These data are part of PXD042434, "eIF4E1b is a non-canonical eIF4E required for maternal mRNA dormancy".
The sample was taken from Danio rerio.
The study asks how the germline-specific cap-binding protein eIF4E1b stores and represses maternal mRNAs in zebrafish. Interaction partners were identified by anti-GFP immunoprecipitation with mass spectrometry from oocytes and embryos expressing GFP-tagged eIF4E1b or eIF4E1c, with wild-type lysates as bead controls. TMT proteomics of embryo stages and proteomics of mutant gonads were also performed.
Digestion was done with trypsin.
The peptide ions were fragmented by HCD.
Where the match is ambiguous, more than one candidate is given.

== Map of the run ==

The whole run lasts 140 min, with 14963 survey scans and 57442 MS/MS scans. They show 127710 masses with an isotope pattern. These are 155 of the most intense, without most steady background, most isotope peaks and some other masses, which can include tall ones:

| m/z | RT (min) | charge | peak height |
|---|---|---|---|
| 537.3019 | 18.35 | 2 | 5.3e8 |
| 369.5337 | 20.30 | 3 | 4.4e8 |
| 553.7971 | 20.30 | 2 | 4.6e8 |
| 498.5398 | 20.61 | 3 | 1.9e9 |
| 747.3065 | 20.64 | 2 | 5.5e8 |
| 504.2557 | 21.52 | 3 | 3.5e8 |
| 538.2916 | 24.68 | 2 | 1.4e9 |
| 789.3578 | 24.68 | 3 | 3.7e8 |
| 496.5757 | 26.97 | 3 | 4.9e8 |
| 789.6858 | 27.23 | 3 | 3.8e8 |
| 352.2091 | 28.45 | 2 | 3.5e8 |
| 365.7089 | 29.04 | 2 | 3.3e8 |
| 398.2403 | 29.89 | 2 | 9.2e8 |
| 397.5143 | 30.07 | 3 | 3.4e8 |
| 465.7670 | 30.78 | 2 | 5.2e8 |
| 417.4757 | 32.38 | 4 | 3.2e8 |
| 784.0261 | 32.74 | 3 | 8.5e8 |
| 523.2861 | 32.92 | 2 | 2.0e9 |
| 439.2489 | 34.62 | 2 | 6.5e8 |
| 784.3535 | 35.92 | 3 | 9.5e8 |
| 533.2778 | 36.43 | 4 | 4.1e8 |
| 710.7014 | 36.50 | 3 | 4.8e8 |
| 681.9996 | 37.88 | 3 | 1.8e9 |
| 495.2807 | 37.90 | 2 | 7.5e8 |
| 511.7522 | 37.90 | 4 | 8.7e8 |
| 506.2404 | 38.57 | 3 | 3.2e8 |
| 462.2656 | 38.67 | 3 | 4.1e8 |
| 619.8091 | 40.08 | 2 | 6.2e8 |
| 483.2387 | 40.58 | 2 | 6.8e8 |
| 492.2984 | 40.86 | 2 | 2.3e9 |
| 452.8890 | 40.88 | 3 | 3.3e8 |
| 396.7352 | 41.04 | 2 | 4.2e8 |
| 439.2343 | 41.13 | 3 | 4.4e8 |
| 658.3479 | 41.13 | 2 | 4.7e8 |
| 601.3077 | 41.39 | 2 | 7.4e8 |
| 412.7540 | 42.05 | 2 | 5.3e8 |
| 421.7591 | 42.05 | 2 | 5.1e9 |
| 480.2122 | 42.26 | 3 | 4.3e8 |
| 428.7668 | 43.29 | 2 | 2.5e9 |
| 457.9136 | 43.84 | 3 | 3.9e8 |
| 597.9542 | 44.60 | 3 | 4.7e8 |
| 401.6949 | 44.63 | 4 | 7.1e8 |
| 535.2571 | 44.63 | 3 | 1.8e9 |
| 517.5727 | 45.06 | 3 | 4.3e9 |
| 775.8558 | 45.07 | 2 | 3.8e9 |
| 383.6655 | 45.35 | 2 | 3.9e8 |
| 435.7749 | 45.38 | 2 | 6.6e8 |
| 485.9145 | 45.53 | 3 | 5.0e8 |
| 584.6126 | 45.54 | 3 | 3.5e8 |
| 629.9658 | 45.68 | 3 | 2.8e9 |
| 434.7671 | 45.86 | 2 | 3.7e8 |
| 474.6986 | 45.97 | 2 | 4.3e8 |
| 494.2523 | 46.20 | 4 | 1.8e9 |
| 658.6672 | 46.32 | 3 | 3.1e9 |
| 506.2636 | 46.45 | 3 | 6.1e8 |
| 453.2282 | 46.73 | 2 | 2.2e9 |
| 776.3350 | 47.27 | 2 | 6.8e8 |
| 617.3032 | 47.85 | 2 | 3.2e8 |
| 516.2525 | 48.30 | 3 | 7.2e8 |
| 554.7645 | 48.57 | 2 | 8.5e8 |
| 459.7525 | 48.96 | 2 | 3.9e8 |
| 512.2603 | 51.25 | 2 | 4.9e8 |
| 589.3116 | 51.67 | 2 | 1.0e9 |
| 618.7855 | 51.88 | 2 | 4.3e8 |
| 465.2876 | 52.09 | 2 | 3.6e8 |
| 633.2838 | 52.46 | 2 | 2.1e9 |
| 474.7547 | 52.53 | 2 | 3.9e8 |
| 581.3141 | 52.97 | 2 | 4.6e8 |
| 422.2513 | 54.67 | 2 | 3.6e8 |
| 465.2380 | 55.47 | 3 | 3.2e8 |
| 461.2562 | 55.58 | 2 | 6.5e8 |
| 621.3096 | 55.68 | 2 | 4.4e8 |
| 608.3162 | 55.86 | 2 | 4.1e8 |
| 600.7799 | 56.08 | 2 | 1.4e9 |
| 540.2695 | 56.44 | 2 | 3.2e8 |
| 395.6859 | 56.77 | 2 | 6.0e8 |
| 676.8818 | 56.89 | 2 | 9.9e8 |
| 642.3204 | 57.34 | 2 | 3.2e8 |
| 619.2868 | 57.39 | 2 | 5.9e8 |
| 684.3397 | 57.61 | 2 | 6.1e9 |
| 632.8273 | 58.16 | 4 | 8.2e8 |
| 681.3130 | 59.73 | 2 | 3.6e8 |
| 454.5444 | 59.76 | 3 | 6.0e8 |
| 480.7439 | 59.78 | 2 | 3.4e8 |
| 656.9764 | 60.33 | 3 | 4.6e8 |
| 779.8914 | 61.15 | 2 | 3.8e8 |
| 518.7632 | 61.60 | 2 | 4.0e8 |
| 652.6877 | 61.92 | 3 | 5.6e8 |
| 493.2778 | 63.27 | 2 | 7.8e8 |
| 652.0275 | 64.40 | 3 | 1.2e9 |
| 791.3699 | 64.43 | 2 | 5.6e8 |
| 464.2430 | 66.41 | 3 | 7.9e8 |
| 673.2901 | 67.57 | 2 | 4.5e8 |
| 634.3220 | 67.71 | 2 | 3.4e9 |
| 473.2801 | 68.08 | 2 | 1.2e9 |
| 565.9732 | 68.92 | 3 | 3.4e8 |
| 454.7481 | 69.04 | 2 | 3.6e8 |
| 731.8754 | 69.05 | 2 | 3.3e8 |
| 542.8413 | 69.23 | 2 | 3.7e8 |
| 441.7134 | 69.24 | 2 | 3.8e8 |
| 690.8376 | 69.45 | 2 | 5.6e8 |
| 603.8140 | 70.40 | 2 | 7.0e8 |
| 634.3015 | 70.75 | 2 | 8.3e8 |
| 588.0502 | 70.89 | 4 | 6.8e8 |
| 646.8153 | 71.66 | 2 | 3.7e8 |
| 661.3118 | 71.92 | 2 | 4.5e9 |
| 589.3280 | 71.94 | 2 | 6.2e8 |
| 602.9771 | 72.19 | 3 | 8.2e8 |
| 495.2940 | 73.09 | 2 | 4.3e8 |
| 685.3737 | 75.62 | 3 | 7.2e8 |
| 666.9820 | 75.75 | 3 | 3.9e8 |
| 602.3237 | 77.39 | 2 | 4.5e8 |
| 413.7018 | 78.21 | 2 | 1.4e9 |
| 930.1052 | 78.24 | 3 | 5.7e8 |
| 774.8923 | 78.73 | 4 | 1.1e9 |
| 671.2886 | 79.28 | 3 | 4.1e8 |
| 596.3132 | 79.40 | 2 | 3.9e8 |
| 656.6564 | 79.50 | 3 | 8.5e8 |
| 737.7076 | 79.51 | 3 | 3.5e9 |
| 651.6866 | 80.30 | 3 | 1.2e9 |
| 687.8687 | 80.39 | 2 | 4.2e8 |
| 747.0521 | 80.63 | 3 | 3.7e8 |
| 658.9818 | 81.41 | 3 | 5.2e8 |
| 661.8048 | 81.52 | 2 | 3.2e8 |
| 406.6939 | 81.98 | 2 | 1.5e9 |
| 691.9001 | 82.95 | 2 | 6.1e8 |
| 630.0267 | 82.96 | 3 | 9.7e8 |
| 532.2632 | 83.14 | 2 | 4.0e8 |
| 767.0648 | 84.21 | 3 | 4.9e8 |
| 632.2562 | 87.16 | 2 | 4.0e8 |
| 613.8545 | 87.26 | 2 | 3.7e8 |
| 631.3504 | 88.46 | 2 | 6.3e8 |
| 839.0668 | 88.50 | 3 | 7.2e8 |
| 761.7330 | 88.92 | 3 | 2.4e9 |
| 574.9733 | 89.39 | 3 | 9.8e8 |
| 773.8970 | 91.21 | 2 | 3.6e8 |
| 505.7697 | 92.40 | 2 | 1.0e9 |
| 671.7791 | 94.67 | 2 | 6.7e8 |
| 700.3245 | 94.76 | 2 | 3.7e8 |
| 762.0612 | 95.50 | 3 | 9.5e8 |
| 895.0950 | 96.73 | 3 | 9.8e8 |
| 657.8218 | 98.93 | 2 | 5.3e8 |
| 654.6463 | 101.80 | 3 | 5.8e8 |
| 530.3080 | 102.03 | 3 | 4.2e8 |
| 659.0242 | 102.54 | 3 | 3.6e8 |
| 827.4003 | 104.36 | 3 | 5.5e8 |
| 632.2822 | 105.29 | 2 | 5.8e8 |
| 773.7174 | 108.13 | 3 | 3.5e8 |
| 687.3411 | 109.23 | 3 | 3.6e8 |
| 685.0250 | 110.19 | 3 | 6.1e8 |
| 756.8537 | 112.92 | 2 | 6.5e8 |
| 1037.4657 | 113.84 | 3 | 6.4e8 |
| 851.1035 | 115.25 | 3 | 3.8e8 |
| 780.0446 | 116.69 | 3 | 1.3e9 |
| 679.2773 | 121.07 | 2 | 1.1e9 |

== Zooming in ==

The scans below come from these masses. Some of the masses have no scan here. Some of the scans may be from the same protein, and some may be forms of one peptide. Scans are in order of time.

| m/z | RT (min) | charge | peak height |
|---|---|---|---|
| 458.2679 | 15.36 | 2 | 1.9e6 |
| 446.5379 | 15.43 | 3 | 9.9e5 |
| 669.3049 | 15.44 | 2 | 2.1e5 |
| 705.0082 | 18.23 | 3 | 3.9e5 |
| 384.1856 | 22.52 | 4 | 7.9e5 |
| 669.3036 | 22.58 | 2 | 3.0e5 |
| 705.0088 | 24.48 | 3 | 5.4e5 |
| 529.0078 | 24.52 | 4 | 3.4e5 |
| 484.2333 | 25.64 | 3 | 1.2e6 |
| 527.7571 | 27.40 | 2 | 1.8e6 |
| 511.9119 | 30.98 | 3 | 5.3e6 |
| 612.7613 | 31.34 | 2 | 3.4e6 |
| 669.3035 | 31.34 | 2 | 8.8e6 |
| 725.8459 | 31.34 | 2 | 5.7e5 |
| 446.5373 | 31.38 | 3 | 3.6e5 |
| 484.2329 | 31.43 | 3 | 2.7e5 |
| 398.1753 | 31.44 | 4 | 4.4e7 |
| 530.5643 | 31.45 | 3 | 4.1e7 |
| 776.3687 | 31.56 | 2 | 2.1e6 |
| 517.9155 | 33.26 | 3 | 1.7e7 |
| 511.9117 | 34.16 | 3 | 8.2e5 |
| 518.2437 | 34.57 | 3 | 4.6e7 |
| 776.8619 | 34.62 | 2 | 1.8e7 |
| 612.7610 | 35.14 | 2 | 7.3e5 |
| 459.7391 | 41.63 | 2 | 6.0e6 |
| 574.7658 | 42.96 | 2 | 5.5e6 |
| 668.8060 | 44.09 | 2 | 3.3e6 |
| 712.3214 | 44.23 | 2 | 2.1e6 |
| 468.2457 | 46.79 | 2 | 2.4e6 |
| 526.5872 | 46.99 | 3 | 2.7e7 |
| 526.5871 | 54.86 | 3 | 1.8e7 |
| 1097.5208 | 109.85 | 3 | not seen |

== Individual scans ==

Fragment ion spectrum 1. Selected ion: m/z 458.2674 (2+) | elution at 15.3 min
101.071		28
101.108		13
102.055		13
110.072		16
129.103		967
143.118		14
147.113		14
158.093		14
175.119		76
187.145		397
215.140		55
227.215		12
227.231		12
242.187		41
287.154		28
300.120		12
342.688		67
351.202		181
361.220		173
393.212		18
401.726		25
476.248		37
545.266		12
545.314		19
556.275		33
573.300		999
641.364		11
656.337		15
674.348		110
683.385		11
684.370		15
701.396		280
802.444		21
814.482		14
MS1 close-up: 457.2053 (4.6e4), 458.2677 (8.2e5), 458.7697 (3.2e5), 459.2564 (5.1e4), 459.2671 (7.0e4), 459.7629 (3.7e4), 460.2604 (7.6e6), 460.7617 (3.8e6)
Peak identities: 175.119: y1; 361.220: y3; 476.248: y4; 573.300: y5; 287.154: y5(2+); 701.396: y6; 351.202: y6(2+); 814.482: y7; 215.140: b2; 158.093: y1-17; 556.275: y5-17; 683.385: y6-18; 684.370: y6-17; 342.688: y6-17(2+); 187.145: a2; 242.187: int LK; 300.120: int PDS; 101.108: K immonium
Proposed sequence: TLKPDSVR
Estimated confidence: near certain
Alternatives: nothing close

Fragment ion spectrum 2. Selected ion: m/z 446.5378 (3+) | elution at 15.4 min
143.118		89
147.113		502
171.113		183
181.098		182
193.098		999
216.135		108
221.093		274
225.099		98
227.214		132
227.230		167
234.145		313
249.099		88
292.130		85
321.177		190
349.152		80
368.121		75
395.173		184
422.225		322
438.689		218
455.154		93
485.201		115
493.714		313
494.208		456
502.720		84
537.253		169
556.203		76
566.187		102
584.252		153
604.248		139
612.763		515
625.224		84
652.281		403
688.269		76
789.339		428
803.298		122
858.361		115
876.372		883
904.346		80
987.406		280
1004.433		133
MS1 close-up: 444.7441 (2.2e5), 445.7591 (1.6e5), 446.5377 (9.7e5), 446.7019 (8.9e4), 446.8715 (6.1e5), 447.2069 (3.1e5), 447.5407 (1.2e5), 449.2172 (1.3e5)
Peak identities: 147.113: y1; 234.145: y2; 321.177: y3; 422.225: y4; 537.253: y5; 652.281: y6; 789.339: y7; 395.173: y7(2+); 876.372: y8; 438.689: y8(2+); 1004.433: y9; 502.720: y9(2+); 584.252: y10(2+); 612.763: y11(2+); 171.113: b2; 216.135: y2-18; 858.361: y8-18; 987.406: y9-17; 493.714: y9-18(2+); 494.208: y9-17(2+); 604.248: y11-17(2+); 143.118: a2; 193.098: int GY-28; 221.093: int GY; 225.099: int SH; 292.130: int YQ; 349.152: int GYQ; 368.121: int HDD; 455.154: int SHDD
Proposed sequence: IGYQSHDDTSSK
Estimated confidence: near certain
Alternatives: nothing close

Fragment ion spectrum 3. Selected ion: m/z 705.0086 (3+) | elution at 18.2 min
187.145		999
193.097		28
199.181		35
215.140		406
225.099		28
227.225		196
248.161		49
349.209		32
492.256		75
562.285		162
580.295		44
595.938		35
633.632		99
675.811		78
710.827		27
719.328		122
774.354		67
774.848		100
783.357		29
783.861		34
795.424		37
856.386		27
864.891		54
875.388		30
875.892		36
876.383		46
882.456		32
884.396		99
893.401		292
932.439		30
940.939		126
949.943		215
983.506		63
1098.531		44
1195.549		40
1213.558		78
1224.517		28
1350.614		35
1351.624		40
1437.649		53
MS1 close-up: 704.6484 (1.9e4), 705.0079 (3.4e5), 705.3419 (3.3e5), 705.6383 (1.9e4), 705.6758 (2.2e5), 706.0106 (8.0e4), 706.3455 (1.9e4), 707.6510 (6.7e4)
Peak identities: 248.161: y2; 349.209: y3; 580.295: y6; 795.424: y8; 882.456: y9; 983.506: y10; 492.256: y10(2+); 1098.531: y11; 1213.558: y12; 1350.614: y13; 675.811: y13(2+); 1437.649: y14; 719.328: y14(2+); 783.357: y15(2+); 864.891: y16(2+); 893.401: y17(2+); 595.938: y17(3+); 949.943: y18(2+); 633.632: y18(3+); 215.140: b2; 562.285: y6-18; 1195.549: y12-18; 774.354: y15-18(2+); 774.848: y15-17(2+); 884.396: y17-18(2+); 940.939: y18-18(2+); 187.145: a2; 225.099: int SH; 783.861: y15(2+) M+1; 1351.624: y13 M+1
Proposed sequence: TLIGYQSHDDTSSKSGSTTK
Estimated confidence: near certain
Alternatives: nothing close

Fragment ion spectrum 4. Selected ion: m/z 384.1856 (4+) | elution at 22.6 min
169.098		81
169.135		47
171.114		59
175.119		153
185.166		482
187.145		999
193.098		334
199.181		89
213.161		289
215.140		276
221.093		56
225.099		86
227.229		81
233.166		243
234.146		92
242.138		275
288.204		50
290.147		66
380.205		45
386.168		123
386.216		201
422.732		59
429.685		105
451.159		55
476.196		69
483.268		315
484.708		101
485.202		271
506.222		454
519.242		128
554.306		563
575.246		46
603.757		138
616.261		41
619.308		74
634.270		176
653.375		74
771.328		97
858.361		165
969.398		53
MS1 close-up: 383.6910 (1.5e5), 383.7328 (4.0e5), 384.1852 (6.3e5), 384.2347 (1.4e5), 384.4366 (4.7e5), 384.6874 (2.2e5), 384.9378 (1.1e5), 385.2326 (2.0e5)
Peak identities: 234.146: y2; 519.242: y5; 634.270: y6; 771.328: y7; 386.168: y7(2+); 858.361: y8; 429.685: y8(2+); 575.246: y10(2+); 603.757: y11(2+); 215.140: b2; 616.261: y6-18; 969.398: y9-17; 484.708: y9-18(2+); 485.202: y9-17(2+); 187.145: a2; 451.159: int HDDT[-18.0106]
Proposed sequence: TLIGYQSHDDT[-18.0106]SSK
Estimated confidence: toss-up
Alternatives: TLIGYQSHDDTS[-18.0106]SK [long shot]; TLIGYQSHDD[-18.0106]TSSK [long shot]
Too few site-determining ions to place the modification firmly.

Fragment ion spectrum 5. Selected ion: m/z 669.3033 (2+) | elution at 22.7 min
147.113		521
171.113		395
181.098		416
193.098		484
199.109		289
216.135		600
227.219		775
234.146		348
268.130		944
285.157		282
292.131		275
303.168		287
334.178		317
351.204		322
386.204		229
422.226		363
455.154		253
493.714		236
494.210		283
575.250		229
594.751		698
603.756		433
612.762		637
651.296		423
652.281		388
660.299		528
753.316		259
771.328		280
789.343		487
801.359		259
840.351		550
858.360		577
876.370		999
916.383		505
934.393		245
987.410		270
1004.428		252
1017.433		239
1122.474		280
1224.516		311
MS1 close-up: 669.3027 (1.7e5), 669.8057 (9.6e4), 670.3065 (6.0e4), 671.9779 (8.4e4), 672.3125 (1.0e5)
Same neutral mass as scan 2, at another charge, but 7 min later. The peaks in common include scan 2's y1, y2, y4, y6, y7, y8, y9 and y11(2+).
Peak identities: 147.113: y1; 234.146: y2; 422.226: y4; 652.281: y6; 789.343: y7; 876.370: y8; 1004.428: y9; 1224.516: y11; 612.762: y11(2+); 171.113: b2; 334.178: b3; 801.359: b7; 916.383: b8; 1017.433: b9; 216.135: y2-18; 303.168: y3-18; 771.328: y7-18; 858.360: y8-18; 987.410: y9-17; 493.714: y9-18(2+); 494.210: y9-17(2+); 575.250: y10-18(2+); 603.756: y11-18(2+); 660.299: prec-18(2+); 292.131: int YQ; 455.154: int SHDD
Proposed sequence: IGYQSHDDTSSK
Estimated confidence: near certain
Alternatives: nothing close

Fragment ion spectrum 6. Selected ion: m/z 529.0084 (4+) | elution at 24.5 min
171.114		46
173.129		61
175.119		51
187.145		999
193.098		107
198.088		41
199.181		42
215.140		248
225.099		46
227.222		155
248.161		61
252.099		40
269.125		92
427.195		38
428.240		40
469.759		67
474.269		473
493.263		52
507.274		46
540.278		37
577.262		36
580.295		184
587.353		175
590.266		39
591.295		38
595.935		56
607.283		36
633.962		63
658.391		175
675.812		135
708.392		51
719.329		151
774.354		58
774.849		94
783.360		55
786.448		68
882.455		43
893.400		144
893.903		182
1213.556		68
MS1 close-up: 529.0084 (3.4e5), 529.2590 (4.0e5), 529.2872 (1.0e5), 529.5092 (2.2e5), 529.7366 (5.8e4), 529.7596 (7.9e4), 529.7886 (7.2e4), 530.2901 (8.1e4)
The same neutral mass as scan 3, at another charge, but 6 min later. Shared peaks include that scan's y6, y9, y12, y13(2+), y14(2+), y15(2+), y17(2+) and y17(3+).
Peak identities: 248.161: y2; 493.263: y5; 580.295: y6; 708.392: y7; 882.455: y9; 1213.556: y12; 607.283: y12(2+); 675.812: y13(2+); 719.329: y14(2+); 783.360: y15(2+); 893.400: y17(2+); 595.935: y17(3+); 215.140: b2; 774.354: y15-18(2+); 774.849: y15-17(2+); 187.145: a2; 171.114: int IG; 225.099: int SH; 893.903: y17(2+) M+1
Proposed sequence: TLIGYQSHDDTSSKSGSTTK
Estimated confidence: near certain
Alternatives: nothing close

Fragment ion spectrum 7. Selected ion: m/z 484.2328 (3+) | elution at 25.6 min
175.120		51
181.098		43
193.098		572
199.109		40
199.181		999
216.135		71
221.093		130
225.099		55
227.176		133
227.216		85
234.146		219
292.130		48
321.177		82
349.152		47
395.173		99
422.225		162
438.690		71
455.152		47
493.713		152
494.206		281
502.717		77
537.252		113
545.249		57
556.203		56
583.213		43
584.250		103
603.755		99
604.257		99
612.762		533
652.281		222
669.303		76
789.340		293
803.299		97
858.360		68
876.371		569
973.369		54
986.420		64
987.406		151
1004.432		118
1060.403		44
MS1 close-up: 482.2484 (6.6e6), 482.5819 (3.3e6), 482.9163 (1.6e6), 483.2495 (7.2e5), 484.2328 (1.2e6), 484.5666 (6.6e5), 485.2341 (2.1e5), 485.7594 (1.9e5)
Against scan 5, this peptide measures about 113.08 Da heavier. Recurring here: scan 5's y2, y4, y6, y7, y8, y9 and y11(2+).
Peak identities: 234.146: y2; 321.177: y3; 422.225: y4; 537.252: y5; 652.281: y6; 789.340: y7; 395.173: y7(2+); 876.371: y8; 438.690: y8(2+); 1004.432: y9; 502.717: y9(2+); 584.250: y10(2+); 612.762: y11(2+); 669.303: y12(2+); 227.176: b2; 216.135: y2-18; 858.360: y8-18; 986.420: y9-18; 987.406: y9-17; 493.713: y9-18(2+); 494.206: y9-17(2+); 603.755: y11-18(2+); 199.181: a2; 193.098: int GY-28; 221.093: int GY; 225.099: int SH; 292.130: int YQ; 349.152: int GYQ; 455.152: int SHDD; 604.257: y11-18(2+) M+1
Proposed sequence: LIGYQSHDDTSSK
Estimated confidence: near certain
Alternatives: nothing close

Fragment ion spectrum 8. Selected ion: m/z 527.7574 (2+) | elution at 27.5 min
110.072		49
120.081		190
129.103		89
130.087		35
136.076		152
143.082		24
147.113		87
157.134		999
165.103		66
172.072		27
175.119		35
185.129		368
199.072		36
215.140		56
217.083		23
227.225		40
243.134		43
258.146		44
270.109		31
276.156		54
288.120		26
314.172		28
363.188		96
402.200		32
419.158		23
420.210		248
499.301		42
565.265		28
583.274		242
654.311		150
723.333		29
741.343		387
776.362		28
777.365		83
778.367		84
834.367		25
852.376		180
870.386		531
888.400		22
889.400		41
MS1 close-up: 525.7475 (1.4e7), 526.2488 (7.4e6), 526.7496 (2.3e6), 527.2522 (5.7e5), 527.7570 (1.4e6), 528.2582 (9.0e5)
Peak identities: 147.113: y1; 276.156: y2; 363.188: y3; 420.210: y4; 583.274: y5; 654.311: y6; 741.343: y7; 870.386: y8; 185.129: b2; 314.172: b3; 129.103: y1-18; 130.087: y1-17; 258.146: y2-18; 402.200: y4-18; 565.265: y5-18; 723.333: y7-18; 852.376: y8-18; 157.134: a2; 199.072: int ES-18; 215.140: int LE-28; 217.083: int ES; 243.134: int LE; 270.109: int ESA-18; 288.120: int ESA; 136.076: Y immonium
Proposed sequence: ALESAYGSEK
Estimated confidence: near certain
Alternatives: nothing close

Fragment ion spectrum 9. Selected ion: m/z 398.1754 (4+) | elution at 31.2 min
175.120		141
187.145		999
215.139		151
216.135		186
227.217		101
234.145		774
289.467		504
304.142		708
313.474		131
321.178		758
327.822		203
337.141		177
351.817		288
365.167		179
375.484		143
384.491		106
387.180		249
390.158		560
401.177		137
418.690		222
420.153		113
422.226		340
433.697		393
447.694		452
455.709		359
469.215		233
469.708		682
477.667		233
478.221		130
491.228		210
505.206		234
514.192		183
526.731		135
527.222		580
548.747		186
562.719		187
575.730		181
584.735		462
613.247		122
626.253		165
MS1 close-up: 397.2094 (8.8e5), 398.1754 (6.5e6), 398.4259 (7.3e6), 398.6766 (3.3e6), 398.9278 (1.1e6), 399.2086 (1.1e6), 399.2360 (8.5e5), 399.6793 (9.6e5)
Peak identities: 234.145: y2; 321.178: y3; 422.226: y4; 215.139: b2; 527.222: b9(2+); 584.735: b10(2+); 216.135: y2-18; 575.730: b10-18(2+); 626.253: b11-18(2+); 187.145: a2
Proposed sequence: TLIGYQSHDDTSSK with a calcium ion in place of two protons (+37.947 Da) (unlocalised)
Estimated confidence: toss-up
Alternatives: nothing close

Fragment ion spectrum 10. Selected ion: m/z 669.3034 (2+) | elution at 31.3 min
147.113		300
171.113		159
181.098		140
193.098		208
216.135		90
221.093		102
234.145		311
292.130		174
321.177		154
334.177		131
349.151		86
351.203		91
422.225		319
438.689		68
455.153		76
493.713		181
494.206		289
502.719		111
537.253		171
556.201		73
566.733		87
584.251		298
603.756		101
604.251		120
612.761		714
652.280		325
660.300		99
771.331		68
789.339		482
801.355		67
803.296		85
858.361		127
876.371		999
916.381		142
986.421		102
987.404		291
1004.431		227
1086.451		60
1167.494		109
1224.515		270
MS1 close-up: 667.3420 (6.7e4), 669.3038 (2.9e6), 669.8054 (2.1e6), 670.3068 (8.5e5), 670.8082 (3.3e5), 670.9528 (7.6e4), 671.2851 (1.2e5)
The same precursor as scan 5, but 9 min later. Shared peaks include that scan's y2, y4, y6, y7, y8, y9, y11 and y11(2+).
Peak identities: 147.113: y1; 234.145: y2; 321.177: y3; 422.225: y4; 537.253: y5; 652.280: y6; 789.339: y7; 876.371: y8; 438.689: y8(2+); 1004.431: y9; 502.719: y9(2+); 1167.494: y10; 584.251: y10(2+); 1224.515: y11; 612.761: y11(2+); 171.113: b2; 334.177: b3; 801.355: b7; 916.381: b8; 216.135: y2-18; 771.331: y7-18; 858.361: y8-18; 986.421: y9-18; 987.404: y9-17; 493.713: y9-18(2+); 494.206: y9-17(2+); 603.756: y11-18(2+); 604.251: y11-17(2+); 1086.451: b10-18; 660.300: prec-18(2+); 193.098: int GY-28; 221.093: int GY; 292.130: int YQ; 349.151: int GYQ; 455.153: int SHDD
Proposed sequence: IGYQSHDDTSSK
Estimated confidence: near certain
Alternatives: nothing close

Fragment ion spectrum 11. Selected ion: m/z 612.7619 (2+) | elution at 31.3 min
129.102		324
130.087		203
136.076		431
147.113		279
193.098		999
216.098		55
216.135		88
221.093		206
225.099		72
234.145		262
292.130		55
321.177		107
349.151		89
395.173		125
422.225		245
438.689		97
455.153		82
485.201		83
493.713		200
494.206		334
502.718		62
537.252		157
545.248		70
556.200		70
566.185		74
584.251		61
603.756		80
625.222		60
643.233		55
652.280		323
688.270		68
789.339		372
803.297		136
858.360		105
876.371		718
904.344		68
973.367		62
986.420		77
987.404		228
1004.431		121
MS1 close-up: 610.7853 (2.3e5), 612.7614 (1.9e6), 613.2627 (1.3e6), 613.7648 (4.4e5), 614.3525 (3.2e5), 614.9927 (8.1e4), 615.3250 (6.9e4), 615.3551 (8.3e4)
Relative to scan 2, this peptide measures about 113.08 Da lighter. Shared peaks include that scan's y6, y7, y7(2+), y8, y8(2+), y9, y9(2+) and y10(2+).
Peak identities: 147.113: y1; 234.145: y2; 321.177: y3; 422.225: y4; 537.252: y5; 652.280: y6; 789.339: y7; 395.173: y7(2+); 876.371: y8; 438.689: y8(2+); 1004.431: y9; 502.718: y9(2+); 584.251: y10(2+); 221.093: b2; 349.151: b3; 688.270: b6; 803.297: b7; 904.344: b8; 129.102: y1-18; 130.087: y1-17; 216.135: y2-18; 858.360: y8-18; 986.420: y9-18; 987.404: y9-17; 493.713: y9-18(2+); 494.206: y9-17(2+); 973.367: b9-18; 193.098: a2; 603.756: prec-18(2+); 216.098: int QS; 225.099: int SH; 292.130: int YQ; 455.153: int SHDD; 136.076: Y immonium
Proposed sequence: GYQSHDDTSSK
Estimated confidence: near certain
Alternatives: nothing close

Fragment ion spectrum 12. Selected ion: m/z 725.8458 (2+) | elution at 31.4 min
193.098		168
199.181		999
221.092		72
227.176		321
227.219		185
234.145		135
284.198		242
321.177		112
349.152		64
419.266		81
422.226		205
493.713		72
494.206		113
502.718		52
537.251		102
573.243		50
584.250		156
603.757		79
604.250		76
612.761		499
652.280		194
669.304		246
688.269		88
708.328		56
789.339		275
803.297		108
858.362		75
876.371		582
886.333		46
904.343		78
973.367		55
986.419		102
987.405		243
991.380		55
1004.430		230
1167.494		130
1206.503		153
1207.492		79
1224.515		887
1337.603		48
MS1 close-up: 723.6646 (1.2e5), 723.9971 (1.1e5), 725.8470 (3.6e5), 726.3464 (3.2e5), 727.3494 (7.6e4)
Same neutral mass as scan 7, at another charge, but 6 min later. The peaks in common include scan 7's y6, y7, y8, y9, y9(2+), y10(2+), y11(2+) and y12(2+).
Peak identities: 234.145: y2; 321.177: y3; 422.226: y4; 537.251: y5; 652.280: y6; 789.339: y7; 876.371: y8; 1004.430: y9; 502.718: y9(2+); 1167.494: y10; 584.250: y10(2+); 1224.515: y11; 612.761: y11(2+); 1337.603: y12; 669.304: y12(2+); 227.176: b2; 284.198: b3; 858.362: y8-18; 986.419: y9-18; 987.405: y9-17; 493.713: y9-18(2+); 494.206: y9-17(2+); 1206.503: y11-18; 1207.492: y11-17; 603.757: y11-18(2+); 604.250: y11-17(2+); 199.181: a2; 193.098: int GY-28; 221.092: int GY; 349.152: int GYQ
Proposed sequence: LIGYQSHDDTSSK
Estimated confidence: near certain
Alternatives: nothing close

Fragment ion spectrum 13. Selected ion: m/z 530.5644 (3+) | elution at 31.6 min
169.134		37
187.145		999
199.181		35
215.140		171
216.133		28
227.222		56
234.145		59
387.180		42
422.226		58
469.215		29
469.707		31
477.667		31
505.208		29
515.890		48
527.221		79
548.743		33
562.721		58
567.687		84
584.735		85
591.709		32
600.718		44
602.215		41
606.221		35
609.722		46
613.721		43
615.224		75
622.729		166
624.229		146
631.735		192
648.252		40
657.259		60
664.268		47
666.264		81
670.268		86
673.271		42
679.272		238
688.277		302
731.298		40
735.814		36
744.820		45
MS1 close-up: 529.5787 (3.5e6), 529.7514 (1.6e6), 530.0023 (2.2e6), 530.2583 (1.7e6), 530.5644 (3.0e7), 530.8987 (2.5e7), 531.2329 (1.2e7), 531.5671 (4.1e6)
Peak identities: 234.145: y2; 422.226: y4; 631.735: y11(2+); 688.277: y12(2+); 744.820: y13(2+); 215.140: b2; 527.221: b9(2+); 584.735: b10(2+); 216.133: y2-18; 622.729: y11-18(2+); 679.272: y12-18(2+); 735.814: y13-18(2+); 670.268: b12-17(2+); 187.145: a2
Proposed sequence: TLIGYQSHDDTSSK with a calcium ion in place of two protons (+37.947 Da) (unlocalised)
Estimated confidence: toss-up
Alternatives: nothing close

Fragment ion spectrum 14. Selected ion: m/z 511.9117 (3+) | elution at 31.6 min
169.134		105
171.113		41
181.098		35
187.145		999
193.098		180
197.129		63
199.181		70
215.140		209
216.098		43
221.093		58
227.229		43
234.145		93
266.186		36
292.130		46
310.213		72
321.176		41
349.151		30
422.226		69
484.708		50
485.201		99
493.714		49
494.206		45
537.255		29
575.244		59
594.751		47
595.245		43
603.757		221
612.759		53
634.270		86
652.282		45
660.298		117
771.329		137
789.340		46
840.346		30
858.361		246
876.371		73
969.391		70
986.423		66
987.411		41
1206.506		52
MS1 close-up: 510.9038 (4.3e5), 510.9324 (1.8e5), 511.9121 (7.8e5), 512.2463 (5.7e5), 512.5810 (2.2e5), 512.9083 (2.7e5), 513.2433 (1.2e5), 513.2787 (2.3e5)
Peak identities: -
Proposed sequence: not identified

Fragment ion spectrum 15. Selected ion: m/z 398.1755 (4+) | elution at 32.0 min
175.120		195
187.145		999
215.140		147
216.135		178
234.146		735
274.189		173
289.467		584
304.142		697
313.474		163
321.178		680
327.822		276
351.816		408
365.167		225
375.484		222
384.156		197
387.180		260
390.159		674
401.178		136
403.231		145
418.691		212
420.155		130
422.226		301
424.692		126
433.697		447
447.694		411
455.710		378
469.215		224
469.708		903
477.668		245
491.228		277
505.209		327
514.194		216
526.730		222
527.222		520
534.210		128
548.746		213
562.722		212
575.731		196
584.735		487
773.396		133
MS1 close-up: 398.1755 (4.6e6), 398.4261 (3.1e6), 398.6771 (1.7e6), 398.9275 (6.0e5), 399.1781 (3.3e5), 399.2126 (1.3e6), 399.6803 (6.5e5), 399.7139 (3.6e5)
Peak identities: 234.146: y2; 321.178: y3; 422.226: y4; 215.140: b2; 527.222: b9(2+); 584.735: b10(2+); 216.135: y2-18; 575.731: b10-18(2+); 187.145: a2
Proposed sequence: TLIGYQSHDDTSSK + a calcium ion in place of two protons (+37.947 Da) (site open)
Estimated confidence: toss-up
Alternatives: nothing close

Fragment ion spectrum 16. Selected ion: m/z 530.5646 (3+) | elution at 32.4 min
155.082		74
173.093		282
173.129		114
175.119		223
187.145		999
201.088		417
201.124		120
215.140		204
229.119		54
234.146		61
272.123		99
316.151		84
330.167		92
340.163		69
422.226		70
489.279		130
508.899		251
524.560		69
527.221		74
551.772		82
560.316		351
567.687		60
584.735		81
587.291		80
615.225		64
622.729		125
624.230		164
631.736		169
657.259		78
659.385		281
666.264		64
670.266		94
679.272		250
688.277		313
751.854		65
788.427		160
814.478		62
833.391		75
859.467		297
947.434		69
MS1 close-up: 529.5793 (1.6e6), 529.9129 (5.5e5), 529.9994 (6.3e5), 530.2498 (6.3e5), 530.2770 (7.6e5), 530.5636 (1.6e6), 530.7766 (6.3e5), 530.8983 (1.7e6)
Peak identities: 234.146: y2; 422.226: y4; 631.736: y11(2+); 688.277: y12(2+); 215.140: b2; 527.221: b9(2+); 584.735: b10(2+); 622.729: y11-18(2+); 679.272: y12-18(2+); 670.266: b12-17(2+); 187.145: a2; 524.560: prec-18(3+)
Proposed sequence: TLIGYQSHDDTSSK with a calcium ion in place of two protons (+37.947 Da); the site is not settled
Estimated confidence: toss-up
Alternatives: nothing close

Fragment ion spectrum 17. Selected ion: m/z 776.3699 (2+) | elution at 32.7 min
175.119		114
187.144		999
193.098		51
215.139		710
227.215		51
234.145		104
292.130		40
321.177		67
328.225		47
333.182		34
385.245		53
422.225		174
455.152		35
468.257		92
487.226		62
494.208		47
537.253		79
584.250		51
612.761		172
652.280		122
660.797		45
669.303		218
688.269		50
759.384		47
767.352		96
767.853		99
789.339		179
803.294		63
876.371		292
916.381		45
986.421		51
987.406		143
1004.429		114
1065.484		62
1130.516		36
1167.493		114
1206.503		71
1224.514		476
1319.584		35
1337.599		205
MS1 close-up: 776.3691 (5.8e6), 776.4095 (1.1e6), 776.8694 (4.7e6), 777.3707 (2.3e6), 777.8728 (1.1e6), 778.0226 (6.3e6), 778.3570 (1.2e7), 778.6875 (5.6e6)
Compared with scan 12, the neutral mass is about 101.05 Da heavier. The peaks in common include scan 12's y8, y9, y10, y10(2+), y11, y11(2+), y12 and y12(2+). Shifted by that mass: scan 12's b2 to 328.225 (b3 here), b3 to 385.245 (b4 here).
Peak identities: 234.145: y2; 321.177: y3; 422.225: y4; 537.253: y5; 652.280: y6; 789.339: y7; 876.371: y8; 1004.429: y9; 1167.493: y10; 584.250: y10(2+); 1224.514: y11; 612.761: y11(2+); 1337.599: y12; 669.303: y12(2+); 215.139: b2; 328.225: b3; 385.245: b4; 1130.516: b10; 986.421: y9-18; 987.406: y9-17; 494.208: y9-17(2+); 1206.503: y11-18; 1319.584: y12-18; 187.144: a2; 767.853: prec-17(2+); 292.130: int YQ; 455.152: int SHDD
Proposed sequence: TLIGYQSHDDTSSK
Estimated confidence: near certain
Alternatives: nothing close

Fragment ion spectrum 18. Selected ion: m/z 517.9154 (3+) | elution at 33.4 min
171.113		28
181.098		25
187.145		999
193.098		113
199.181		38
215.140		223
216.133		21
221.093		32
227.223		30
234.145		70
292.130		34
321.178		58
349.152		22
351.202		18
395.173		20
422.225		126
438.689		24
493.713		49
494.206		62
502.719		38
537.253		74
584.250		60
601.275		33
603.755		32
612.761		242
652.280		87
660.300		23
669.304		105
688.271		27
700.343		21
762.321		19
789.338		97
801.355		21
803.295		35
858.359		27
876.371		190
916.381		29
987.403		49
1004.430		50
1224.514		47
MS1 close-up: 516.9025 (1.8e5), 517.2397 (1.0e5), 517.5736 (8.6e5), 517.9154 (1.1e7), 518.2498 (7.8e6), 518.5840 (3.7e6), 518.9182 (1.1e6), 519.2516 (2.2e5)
Same neutral mass as scan 17, at another charge. The peaks in common include that scan's y6, y7, y8, y9, y10(2+), y11, y11(2+) and y12(2+).
Peak identities: 234.145: y2; 321.178: y3; 422.225: y4; 537.253: y5; 652.280: y6; 789.338: y7; 395.173: y7(2+); 876.371: y8; 438.689: y8(2+); 1004.430: y9; 502.719: y9(2+); 584.250: y10(2+); 1224.514: y11; 612.761: y11(2+); 669.304: y12(2+); 215.140: b2; 216.133: y2-18; 858.359: y8-18; 987.403: y9-17; 493.713: y9-18(2+); 494.206: y9-17(2+); 603.755: y11-18(2+); 660.300: y12-18(2+); 187.145: a2; 171.113: int IG; 193.098: int GY-28; 221.093: int GY; 292.130: int YQ; 349.152: int GYQ
Proposed sequence: TLIGYQSHDDTSSK
Estimated confidence: near certain
Alternatives: nothing close

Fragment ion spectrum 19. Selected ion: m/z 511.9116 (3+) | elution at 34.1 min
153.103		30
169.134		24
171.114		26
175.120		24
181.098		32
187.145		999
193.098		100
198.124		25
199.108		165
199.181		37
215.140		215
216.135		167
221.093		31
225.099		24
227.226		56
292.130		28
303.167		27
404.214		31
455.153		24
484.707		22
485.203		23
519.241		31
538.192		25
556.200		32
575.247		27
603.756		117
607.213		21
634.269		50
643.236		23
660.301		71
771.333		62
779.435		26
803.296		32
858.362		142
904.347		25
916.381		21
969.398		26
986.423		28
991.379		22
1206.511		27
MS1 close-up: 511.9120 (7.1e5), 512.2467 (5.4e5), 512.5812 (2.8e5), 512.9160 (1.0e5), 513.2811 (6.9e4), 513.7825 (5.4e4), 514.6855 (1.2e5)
Compared with scan 18, the neutral mass is about 18.01 Da lighter. Recurring here: scan 18's b2. Shifted by that mass: scan 18's y2 to 216.135, y3 to 303.167, y4 to 404.214, y5 to 519.241, y6 to 634.269.
Peak identities: 216.135: y2; 303.167: y3; 404.214: y4; 519.241: y5; 634.269: y6; 771.333: y7; 858.362: y8; 986.423: y9; 575.247: y10(2+); 1206.511: y11; 603.756: y11(2+); 660.301: y12(2+); 215.140: b2; 198.124: y2-18; 199.108: y2-17; 969.398: y9-17; 484.707: y9-18(2+); 485.203: y9-17(2+); 187.145: a2; 171.114: int IG; 193.098: int GY-28; 221.093: int GY; 225.099: int SH; 292.130: int YQ; 455.153: int SHDD
Proposed sequence: TLIGYQSHDDTSS[-18.0106]K
Estimated confidence: likely
Alternatives: TLIGYQSHDDTS[-18.0106]SK [long shot]
Too few site-determining ions to place the modification firmly.

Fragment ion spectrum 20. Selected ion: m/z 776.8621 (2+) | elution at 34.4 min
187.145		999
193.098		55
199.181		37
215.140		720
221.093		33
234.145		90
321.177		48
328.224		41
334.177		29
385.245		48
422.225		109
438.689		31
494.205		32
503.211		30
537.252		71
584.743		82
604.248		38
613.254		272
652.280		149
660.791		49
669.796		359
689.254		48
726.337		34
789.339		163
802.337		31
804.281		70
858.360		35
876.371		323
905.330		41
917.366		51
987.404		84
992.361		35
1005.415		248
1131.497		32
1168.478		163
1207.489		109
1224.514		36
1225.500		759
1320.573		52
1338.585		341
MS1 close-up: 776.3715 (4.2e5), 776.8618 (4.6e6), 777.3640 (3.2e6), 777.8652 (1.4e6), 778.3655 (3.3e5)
Compared with scan 17, the neutral mass is about 0.98 Da heavier. The peaks in common include that scan's b4, y2, y3, y4, y5, y6, y7 and y8. Moved by the same mass, divided by the ion's charge: that scan's b10 to 1131.497, y9 to 1005.415, y10 to 1168.478, y10(2+) to 584.743, y11 to 1225.500.
Peak identities: 234.145: y2; 321.177: y3; 422.225: y4; 537.252: y5; 652.280: y6; 789.339: y7; 876.371: y8; 438.689: y8(2+); 1005.415: y9; 503.211: y9(2+); 1168.478: y10; 584.743: y10(2+); 1225.500: y11; 613.254: y11(2+); 1338.585: y12; 669.796: y12(2+); 726.337: y13(2+); 215.140: b2; 328.224: b3; 385.245: b4; 1131.497: b10; 858.360: y8-18; 987.404: y9-18; 494.205: y9-18(2+); 1207.489: y11-18; 604.248: y11-18(2+); 1320.573: y12-18; 660.791: y12-18(2+); 187.145: a2; 193.098: int GY-28; 221.093: int GY; 334.177: int IGY
Proposed sequence: TLIGYQ[+0.9840]SHDDTSSK
Estimated confidence: near certain
Alternatives: nothing close

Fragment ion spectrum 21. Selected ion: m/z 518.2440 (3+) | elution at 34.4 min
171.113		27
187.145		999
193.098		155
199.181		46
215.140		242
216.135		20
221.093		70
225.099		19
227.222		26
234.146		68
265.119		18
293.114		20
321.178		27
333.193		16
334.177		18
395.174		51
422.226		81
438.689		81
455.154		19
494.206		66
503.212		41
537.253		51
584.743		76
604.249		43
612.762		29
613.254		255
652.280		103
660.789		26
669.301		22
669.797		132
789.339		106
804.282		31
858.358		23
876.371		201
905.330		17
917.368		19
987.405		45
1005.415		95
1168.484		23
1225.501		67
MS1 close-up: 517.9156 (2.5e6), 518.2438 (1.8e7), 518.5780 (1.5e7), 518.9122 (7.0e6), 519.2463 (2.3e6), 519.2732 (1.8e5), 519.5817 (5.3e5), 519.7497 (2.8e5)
Same neutral mass as scan 20, in a different charge state and at about the same time. Shared peaks include scan 20's y8(2+), y9, y9(2+), y10, y10(2+), y11, y11(2+) and y12(2+).
Peak identities: 234.146: y2; 321.178: y3; 422.226: y4; 537.253: y5; 652.280: y6; 789.339: y7; 395.174: y7(2+); 876.371: y8; 438.689: y8(2+); 1005.415: y9; 503.212: y9(2+); 1168.484: y10; 584.743: y10(2+); 1225.501: y11; 613.254: y11(2+); 669.797: y12(2+); 215.140: b2; 216.135: y2-18; 858.358: y8-18; 987.405: y9-18; 494.206: y9-18(2+); 604.249: y11-18(2+); 660.789: y12-18(2+); 187.145: a2; 171.113: int IG; 193.098: int GY-28; 221.093: int GY; 225.099: int SH; 265.119: int YQ[+0.9840]-28; 293.114: int YQ[+0.9840]; 334.177: int IGY; 455.154: int SHDD
Proposed sequence: TLIGYQ[+0.9840]SHDDTSSK
Estimated confidence: near certain
Alternatives: nothing close

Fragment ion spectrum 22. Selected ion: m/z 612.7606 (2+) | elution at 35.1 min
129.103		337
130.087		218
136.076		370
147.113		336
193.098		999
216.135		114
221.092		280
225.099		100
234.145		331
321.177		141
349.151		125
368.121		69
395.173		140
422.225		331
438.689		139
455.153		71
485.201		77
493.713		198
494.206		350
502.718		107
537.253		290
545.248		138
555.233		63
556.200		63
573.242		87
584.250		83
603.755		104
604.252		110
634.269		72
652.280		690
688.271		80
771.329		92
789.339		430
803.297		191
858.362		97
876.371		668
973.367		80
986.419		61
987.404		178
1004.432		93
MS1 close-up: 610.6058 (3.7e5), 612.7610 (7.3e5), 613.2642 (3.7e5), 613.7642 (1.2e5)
The same precursor as scan 11, but 4 min later. The peaks in common include that scan's y6, y7, y7(2+), y8, y8(2+), y9, y9(2+) and y10(2+).
Peak identities: 147.113: y1; 234.145: y2; 321.177: y3; 422.225: y4; 537.253: y5; 652.280: y6; 789.339: y7; 395.173: y7(2+); 876.371: y8; 438.689: y8(2+); 1004.432: y9; 502.718: y9(2+); 584.250: y10(2+); 221.092: b2; 349.151: b3; 573.242: b5; 688.271: b6; 803.297: b7; 129.103: y1-18; 130.087: y1-17; 216.135: y2-18; 634.269: y6-18; 771.329: y7-18; 858.362: y8-18; 986.419: y9-18; 987.404: y9-17; 493.713: y9-18(2+); 494.206: y9-17(2+); 555.233: b5-18; 973.367: b9-18; 193.098: a2; 545.248: a5; 603.755: prec-18(2+); 604.252: prec-17(2+); 225.099: int SH; 368.121: int HDD; 455.153: int SHDD; 136.076: Y immonium
Proposed sequence: GYQSHDDTSSK
Estimated confidence: near certain
Alternatives: nothing close

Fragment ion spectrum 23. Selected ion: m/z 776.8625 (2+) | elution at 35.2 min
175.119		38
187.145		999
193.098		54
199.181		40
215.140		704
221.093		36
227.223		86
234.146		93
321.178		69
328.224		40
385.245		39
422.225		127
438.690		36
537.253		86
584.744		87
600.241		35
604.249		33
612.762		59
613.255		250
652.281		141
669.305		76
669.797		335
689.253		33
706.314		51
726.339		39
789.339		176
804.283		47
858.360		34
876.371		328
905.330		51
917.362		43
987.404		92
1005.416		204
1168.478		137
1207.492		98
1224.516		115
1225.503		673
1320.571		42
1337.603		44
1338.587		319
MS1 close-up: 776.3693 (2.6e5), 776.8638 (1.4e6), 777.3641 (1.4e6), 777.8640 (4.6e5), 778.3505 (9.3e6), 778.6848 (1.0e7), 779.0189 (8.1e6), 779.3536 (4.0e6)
Same neutral mass as scan 21, in a different charge state. Shared peaks include scan 21's y8, y8(2+), y9, y10, y10(2+), y11, y11(2+) and y12(2+).
Peak identities: 234.146: y2; 321.178: y3; 422.225: y4; 537.253: y5; 652.281: y6; 789.339: y7; 876.371: y8; 438.690: y8(2+); 1005.416: y9; 1168.478: y10; 584.744: y10(2+); 1225.503: y11; 613.255: y11(2+); 1338.587: y12; 669.797: y12(2+); 726.339: y13(2+); 215.140: b2; 328.224: b3; 385.245: b4; 858.360: y8-18; 987.404: y9-18; 1207.492: y11-18; 604.249: y11-18(2+); 1320.571: y12-18; 187.145: a2; 193.098: int GY-28; 221.093: int GY
Proposed sequence: TLIGYQ[+0.9840]SHDDTSSK
Estimated confidence: near certain
Alternatives: nothing close

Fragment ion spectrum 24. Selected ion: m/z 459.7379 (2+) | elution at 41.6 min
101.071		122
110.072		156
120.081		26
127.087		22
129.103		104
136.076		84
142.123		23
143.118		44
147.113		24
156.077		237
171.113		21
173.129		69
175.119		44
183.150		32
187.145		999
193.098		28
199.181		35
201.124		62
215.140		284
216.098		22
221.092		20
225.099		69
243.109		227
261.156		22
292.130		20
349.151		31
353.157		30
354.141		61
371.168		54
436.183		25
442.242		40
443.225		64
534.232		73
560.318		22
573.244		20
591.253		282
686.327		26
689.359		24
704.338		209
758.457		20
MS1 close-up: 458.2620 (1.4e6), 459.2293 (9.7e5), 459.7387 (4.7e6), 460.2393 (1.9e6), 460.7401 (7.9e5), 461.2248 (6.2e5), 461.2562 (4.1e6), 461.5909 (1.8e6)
Compared with scan 18, the neutral mass is about 633.26 Da lighter. The peaks in common include that scan's b2. Moved by the same mass: scan 18's y7 to 156.077 (y1 here), y8 to 243.109 (y2 here), y9 to 371.168 (y3 here), y11 to 591.253 (y5 here).
Peak identities: 156.077: y1; 243.109: y2; 371.168: y3; 534.232: y4; 591.253: y5; 704.338: y6; 215.140: b2; 225.099: y2-18; 353.157: y3-18; 354.141: y3-17; 573.244: y5-18; 686.327: y6-18; 187.145: a2; 143.118: int IG-28; 171.113: int IG; 193.098: int GY-28; 216.098: int QS; 221.092: int GY; 292.130: int YQ; 349.151: int GYQ; 436.183: int GYQS; 101.071: Q immonium; 110.072: H immonium; 136.076: Y immonium
Proposed sequence: TLIGYQSH
Estimated confidence: near certain
Alternatives: nothing close

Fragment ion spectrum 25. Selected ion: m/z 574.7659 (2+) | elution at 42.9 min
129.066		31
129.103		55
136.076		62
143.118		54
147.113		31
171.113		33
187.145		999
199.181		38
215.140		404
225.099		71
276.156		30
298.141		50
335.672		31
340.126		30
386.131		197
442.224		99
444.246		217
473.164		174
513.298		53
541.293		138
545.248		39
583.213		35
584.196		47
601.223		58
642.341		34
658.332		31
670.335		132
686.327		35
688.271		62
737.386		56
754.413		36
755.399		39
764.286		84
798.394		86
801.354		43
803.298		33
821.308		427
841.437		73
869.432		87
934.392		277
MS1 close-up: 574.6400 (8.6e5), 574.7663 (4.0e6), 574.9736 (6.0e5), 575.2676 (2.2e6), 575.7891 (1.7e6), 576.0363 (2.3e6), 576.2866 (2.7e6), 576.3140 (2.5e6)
Against scan 24, this peptide measures about 230.06 Da heavier. Shared peaks include scan 24's b2. Shifted by that mass: scan 24's y1 to 386.131 (y3 here), y2 to 473.164 (y4 here), y3 to 601.223 (y5 here), y4 to 764.286 (y6 here), y5 to 821.308 (y7 here).
Peak identities: 386.131: y3; 473.164: y4; 601.223: y5; 764.286: y6; 821.308: y7; 934.392: y8; 215.140: b2; 583.213: y5-18; 584.196: y5-17; 803.298: y7-18; 442.224: b8-17(2+); 187.145: a2; 143.118: int IG-28; 171.113: int IG; 225.099: int SH; 340.126: int SHD; 136.076: Y immonium
Proposed sequence: TLIGYQSHDD
Estimated confidence: near certain
Alternatives: nothing close

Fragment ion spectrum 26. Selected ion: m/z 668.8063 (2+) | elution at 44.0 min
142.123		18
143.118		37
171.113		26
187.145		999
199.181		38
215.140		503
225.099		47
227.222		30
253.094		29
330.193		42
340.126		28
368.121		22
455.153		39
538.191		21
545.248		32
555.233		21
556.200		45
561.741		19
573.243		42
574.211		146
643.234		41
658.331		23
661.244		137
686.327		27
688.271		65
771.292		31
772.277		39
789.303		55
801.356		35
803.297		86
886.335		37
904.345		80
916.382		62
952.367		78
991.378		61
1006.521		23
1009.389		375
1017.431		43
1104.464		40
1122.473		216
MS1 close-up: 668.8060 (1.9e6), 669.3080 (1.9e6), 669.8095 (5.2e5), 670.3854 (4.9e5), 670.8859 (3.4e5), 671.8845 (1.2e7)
Relative to scan 25, the neutral mass is about 188.08 Da heavier. The peaks in common include scan 25's b2. Moved by the same mass: that scan's y3 to 574.211 (y5 here), y4 to 661.244 (y6 here), y5 to 789.303 (y7 here), y6 to 952.367 (y8 here), y7 to 1009.389 (y9 here).
Peak identities: 574.211: y5; 661.244: y6; 789.303: y7; 952.367: y8; 1009.389: y9; 1122.473: y10; 561.741: y10(2+); 215.140: b2; 556.200: y5-18; 643.234: y6-18; 771.292: y7-18; 772.277: y7-17; 991.378: y9-18; 1104.464: y10-18; 187.145: a2; 143.118: int IG-28; 171.113: int IG; 225.099: int SH; 253.094: int HD; 340.126: int SHD; 368.121: int HDD; 455.153: int SHDD
Proposed sequence: TLIGYQSHDDTS
Estimated confidence: near certain
Alternatives: nothing close

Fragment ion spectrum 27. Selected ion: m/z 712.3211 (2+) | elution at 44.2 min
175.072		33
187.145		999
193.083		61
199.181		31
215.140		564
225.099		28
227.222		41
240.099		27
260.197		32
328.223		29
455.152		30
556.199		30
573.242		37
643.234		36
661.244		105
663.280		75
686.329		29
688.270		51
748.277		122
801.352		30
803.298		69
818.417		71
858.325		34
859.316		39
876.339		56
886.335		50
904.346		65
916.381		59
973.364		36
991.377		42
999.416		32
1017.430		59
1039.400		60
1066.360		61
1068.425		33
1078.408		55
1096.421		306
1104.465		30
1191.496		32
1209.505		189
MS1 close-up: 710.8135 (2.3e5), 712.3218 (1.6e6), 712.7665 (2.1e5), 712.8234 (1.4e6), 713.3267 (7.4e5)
Compared with scan 26, the neutral mass is about 87.03 Da heavier. Recurring here: scan 26's b2. Moved by the same mass: scan 26's y5 to 661.244 (y6 here), y6 to 748.277 (y7 here), y7 to 876.339 (y8 here), y8 to 1039.400 (y9 here), y9 to 1096.421 (y10 here).
Peak identities: 193.083: y2; 661.244: y6; 748.277: y7; 876.339: y8; 1039.400: y9; 1096.421: y10; 1209.505: y11; 215.140: b2; 328.223: b3; 175.072: y2-18; 643.234: y6-18; 858.325: y8-18; 859.316: y8-17; 1078.408: y10-18; 1191.496: y11-18; 187.145: a2; 225.099: int SH; 455.152: int SHDD
Proposed sequence: TLIGYQSHDDTSS
Estimated confidence: near certain
Alternatives: nothing close

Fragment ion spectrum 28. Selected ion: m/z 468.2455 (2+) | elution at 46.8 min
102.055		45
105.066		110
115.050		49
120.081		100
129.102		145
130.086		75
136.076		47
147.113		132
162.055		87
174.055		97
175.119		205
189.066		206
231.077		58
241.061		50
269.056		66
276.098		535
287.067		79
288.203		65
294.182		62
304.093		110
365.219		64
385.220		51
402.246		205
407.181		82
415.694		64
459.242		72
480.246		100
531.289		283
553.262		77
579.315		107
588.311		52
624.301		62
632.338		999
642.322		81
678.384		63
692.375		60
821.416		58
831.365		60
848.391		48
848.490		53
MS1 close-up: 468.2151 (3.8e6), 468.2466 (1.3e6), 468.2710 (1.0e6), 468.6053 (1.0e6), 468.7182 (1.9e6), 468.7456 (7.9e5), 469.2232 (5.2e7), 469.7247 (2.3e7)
Peak identities: 147.113: y1; 294.182: y2; 365.219: y3; 480.246: y4; 579.315: y5; 678.384: y6; 129.102: y1-18; 130.086: y1-17; 553.262: b5-18; 624.301: b6-18; 459.242: prec-18(2+); 102.055: E immonium; 120.081: F immonium
Proposed sequence: QEVVDAFK
Estimated confidence: near certain
Alternatives: nothing close

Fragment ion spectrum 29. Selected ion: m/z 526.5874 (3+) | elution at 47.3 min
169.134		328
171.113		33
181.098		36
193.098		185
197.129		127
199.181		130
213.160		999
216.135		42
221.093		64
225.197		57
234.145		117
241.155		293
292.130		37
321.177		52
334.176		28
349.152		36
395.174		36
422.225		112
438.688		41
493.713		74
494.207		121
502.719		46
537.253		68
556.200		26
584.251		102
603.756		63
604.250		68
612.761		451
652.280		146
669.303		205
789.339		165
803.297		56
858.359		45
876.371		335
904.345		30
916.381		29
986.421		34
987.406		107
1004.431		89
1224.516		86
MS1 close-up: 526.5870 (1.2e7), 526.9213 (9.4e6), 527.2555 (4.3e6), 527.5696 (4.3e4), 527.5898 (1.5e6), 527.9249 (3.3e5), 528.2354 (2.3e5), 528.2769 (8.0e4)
Against scan 17, the neutral mass is about 26.02 Da heavier. The peaks in common include scan 17's y6, y7, y8, y9, y10(2+), y11, y11(2+) and y12(2+). Shifted by that mass: that scan's b2 to 241.155.
Peak identities: 234.145: y2; 321.177: y3; 422.225: y4; 537.253: y5; 652.280: y6; 789.339: y7; 395.174: y7(2+); 876.371: y8; 438.688: y8(2+); 1004.431: y9; 502.719: y9(2+); 584.251: y10(2+); 1224.516: y11; 612.761: y11(2+); 669.303: y12(2+); 241.155: b2; 216.135: y2-18; 858.359: y8-18; 986.421: y9-18; 987.406: y9-17; 493.713: y9-18(2+); 494.207: y9-17(2+); 603.756: y11-18(2+); 604.250: y11-17(2+); 213.160: a2; 171.113: int IG; 193.098: int GY-28; 221.093: int GY; 292.130: int YQ; 334.176: int IGY; 349.152: int GYQ
Proposed sequence: [+26.0157]-TLIGYQSHDDTSSK
Estimated confidence: likely
Alternatives: nothing close

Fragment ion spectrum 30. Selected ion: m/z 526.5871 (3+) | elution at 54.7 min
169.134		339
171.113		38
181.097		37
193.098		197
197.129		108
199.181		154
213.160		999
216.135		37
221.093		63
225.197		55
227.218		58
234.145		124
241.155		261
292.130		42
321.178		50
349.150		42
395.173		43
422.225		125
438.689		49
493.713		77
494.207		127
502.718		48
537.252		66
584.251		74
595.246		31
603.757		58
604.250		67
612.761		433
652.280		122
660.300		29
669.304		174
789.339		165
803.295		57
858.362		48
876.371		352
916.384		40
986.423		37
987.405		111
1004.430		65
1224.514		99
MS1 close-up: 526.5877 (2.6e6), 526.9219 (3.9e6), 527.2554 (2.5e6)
Compared with scan 17, this peptide measures about 26.01 Da heavier. Recurring here: that scan's y6, y7, y8, y9, y10(2+), y11, y11(2+) and y12(2+). Moved by the same mass: scan 17's b2 to 241.155.
Peak identities: 234.145: y2; 321.178: y3; 422.225: y4; 537.252: y5; 652.280: y6; 789.339: y7; 395.173: y7(2+); 876.371: y8; 438.689: y8(2+); 1004.430: y9; 502.718: y9(2+); 584.251: y10(2+); 1224.514: y11; 612.761: y11(2+); 669.304: y12(2+); 241.155: b2; 216.135: y2-18; 858.362: y8-18; 986.423: y9-18; 987.405: y9-17; 493.713: y9-18(2+); 494.207: y9-17(2+); 603.757: y11-18(2+); 604.250: y11-17(2+); 660.300: y12-18(2+); 213.160: a2; 171.113: int IG; 193.098: int GY-28; 221.093: int GY; 292.130: int YQ; 349.150: int GYQ
Proposed sequence: [+26.0157]-TLIGYQSHDDTSSK
Estimated confidence: likely
Alternatives: nothing close

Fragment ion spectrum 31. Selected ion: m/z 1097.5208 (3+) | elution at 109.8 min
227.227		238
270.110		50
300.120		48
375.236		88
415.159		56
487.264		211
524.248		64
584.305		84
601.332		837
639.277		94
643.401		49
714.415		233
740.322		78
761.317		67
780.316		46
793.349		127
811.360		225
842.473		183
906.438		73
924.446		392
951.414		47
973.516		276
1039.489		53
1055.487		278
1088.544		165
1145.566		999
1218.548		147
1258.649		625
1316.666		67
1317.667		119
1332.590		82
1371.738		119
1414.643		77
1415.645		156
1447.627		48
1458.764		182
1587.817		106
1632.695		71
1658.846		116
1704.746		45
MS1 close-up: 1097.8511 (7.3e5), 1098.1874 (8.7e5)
Peak identities: 375.236: y3; 601.332: y5; 714.415: y6; 842.473: y7; 973.516: y8; 487.264: y8(2+); 1088.544: y9; 1145.566: y10; 1258.649: y11; 1371.738: y12; 1458.764: y13; 1587.817: y14; 1658.846: y15; 524.248: b5; 639.277: b6; 740.322: b7; 811.360: b8; 924.446: b9; 1055.487: b10; 1218.548: b11; 1332.590: b12; 1447.627: b13; 1632.695: b15; 584.305: y5-17; 793.349: b8-18; 906.438: b9-18; 951.414: b18-18(2+); 415.159: int NDGQ
Proposed sequence: GHSELDTALMYNDGQAESIIGDMQLPETVR
Estimated confidence: near certain
Alternatives: nothing close

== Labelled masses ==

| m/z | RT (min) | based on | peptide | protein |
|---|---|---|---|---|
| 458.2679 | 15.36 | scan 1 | TLKPDSVR | akr7a3 |
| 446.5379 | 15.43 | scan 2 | IGYQSHDDTSSK | eif4e1c |
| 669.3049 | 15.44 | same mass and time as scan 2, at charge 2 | IGYQSHDDTSSK | eif4e1c |
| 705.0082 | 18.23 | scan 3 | TLIGYQSHDDTSSKSGSTTK | eif4e1c |
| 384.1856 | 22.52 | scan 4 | TLIGYQSHDDT[-18.0106]SSK (site uncertain) | eif4e1c |
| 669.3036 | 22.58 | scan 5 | IGYQSHDDTSSK | eif4e1c |
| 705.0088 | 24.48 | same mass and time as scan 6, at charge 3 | TLIGYQSHDDTSSKSGSTTK | eif4e1c |
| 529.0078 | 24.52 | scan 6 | TLIGYQSHDDTSSKSGSTTK | eif4e1c |
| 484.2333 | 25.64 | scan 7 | LIGYQSHDDTSSK | eif4e1c |
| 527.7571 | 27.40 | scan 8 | ALESAYGSEK | akr7a3 |
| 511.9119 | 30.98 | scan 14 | unassigned | - |
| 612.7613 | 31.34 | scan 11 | GYQSHDDTSSK | eif4e1c |
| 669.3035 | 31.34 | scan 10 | IGYQSHDDTSSK | eif4e1c |
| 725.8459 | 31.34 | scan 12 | LIGYQSHDDTSSK | eif4e1c |
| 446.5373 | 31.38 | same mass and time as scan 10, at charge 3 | IGYQSHDDTSSK | eif4e1c |
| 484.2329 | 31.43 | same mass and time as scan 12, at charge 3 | LIGYQSHDDTSSK | eif4e1c |
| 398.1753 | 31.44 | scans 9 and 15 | TLIGYQSHDDTSSK with a calcium ion in place of two protons (+37.947 Da) (unlocalised) (only a guess) | eif4e1c, if the peptide is right |
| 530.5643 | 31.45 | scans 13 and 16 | TLIGYQSHDDTSSK + a calcium ion in place of two protons (+37.947 Da) (site open) (only a guess) | eif4e1c, if the peptide is right |
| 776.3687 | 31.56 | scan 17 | TLIGYQSHDDTSSK | eif4e1c |
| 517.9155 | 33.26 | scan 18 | TLIGYQSHDDTSSK | eif4e1c |
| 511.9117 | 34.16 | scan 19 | TLIGYQSHDDTSS[-18.0106]K (site uncertain) | eif4e1c |
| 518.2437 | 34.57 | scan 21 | TLIGYQ[+0.9840]SHDDTSSK | eif4e1c |
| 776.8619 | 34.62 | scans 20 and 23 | TLIGYQ[+0.9840]SHDDTSSK | eif4e1c |
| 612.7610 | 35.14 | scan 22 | GYQSHDDTSSK | eif4e1c |
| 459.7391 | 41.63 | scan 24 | TLIGYQSH | eif4e1c |
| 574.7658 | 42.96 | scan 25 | TLIGYQSHDD | eif4e1c |
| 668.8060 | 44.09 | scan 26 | TLIGYQSHDDTS | eif4e1c |
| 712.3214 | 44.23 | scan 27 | TLIGYQSHDDTSS | eif4e1c |
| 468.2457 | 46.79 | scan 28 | QEVVDAFK | akr7a3 |
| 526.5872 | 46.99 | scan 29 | [+26.0157]-TLIGYQSHDDTSSK (uncertain) | eif4e1c, if the peptide is right |
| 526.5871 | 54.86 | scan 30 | [+26.0157]-TLIGYQSHDDTSSK (uncertain) | eif4e1c, if the peptide is right |
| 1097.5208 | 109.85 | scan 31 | GHSELDTALMYNDGQAESIIGDMQLPETVR | akr7a3 |

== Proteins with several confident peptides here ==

- Scans 1, 8, 28 and 31: 4 peptides of Aflatoxin B1 aldehyde reductase member 3 (akr7a3, Q6DHD5). These scans cover residues 36-65, 77-84, 243-252 and 301-308 of its 323 residues.
- Scans 2, 3, 4, 5, 6, 7, 10, 11, 12, 17, 18, 19, 20, 21, 22, 23, 24, 25, 26 and 27: 9 peptides of Eukaryotic translation initiation factor 4E family member 1c isoform X1 (eif4e1c, A0AC58H109). These scans cover residues 240-259 of its 264 residues. Scans 9, 13, 15, 16, 29 and 30 may belong here too.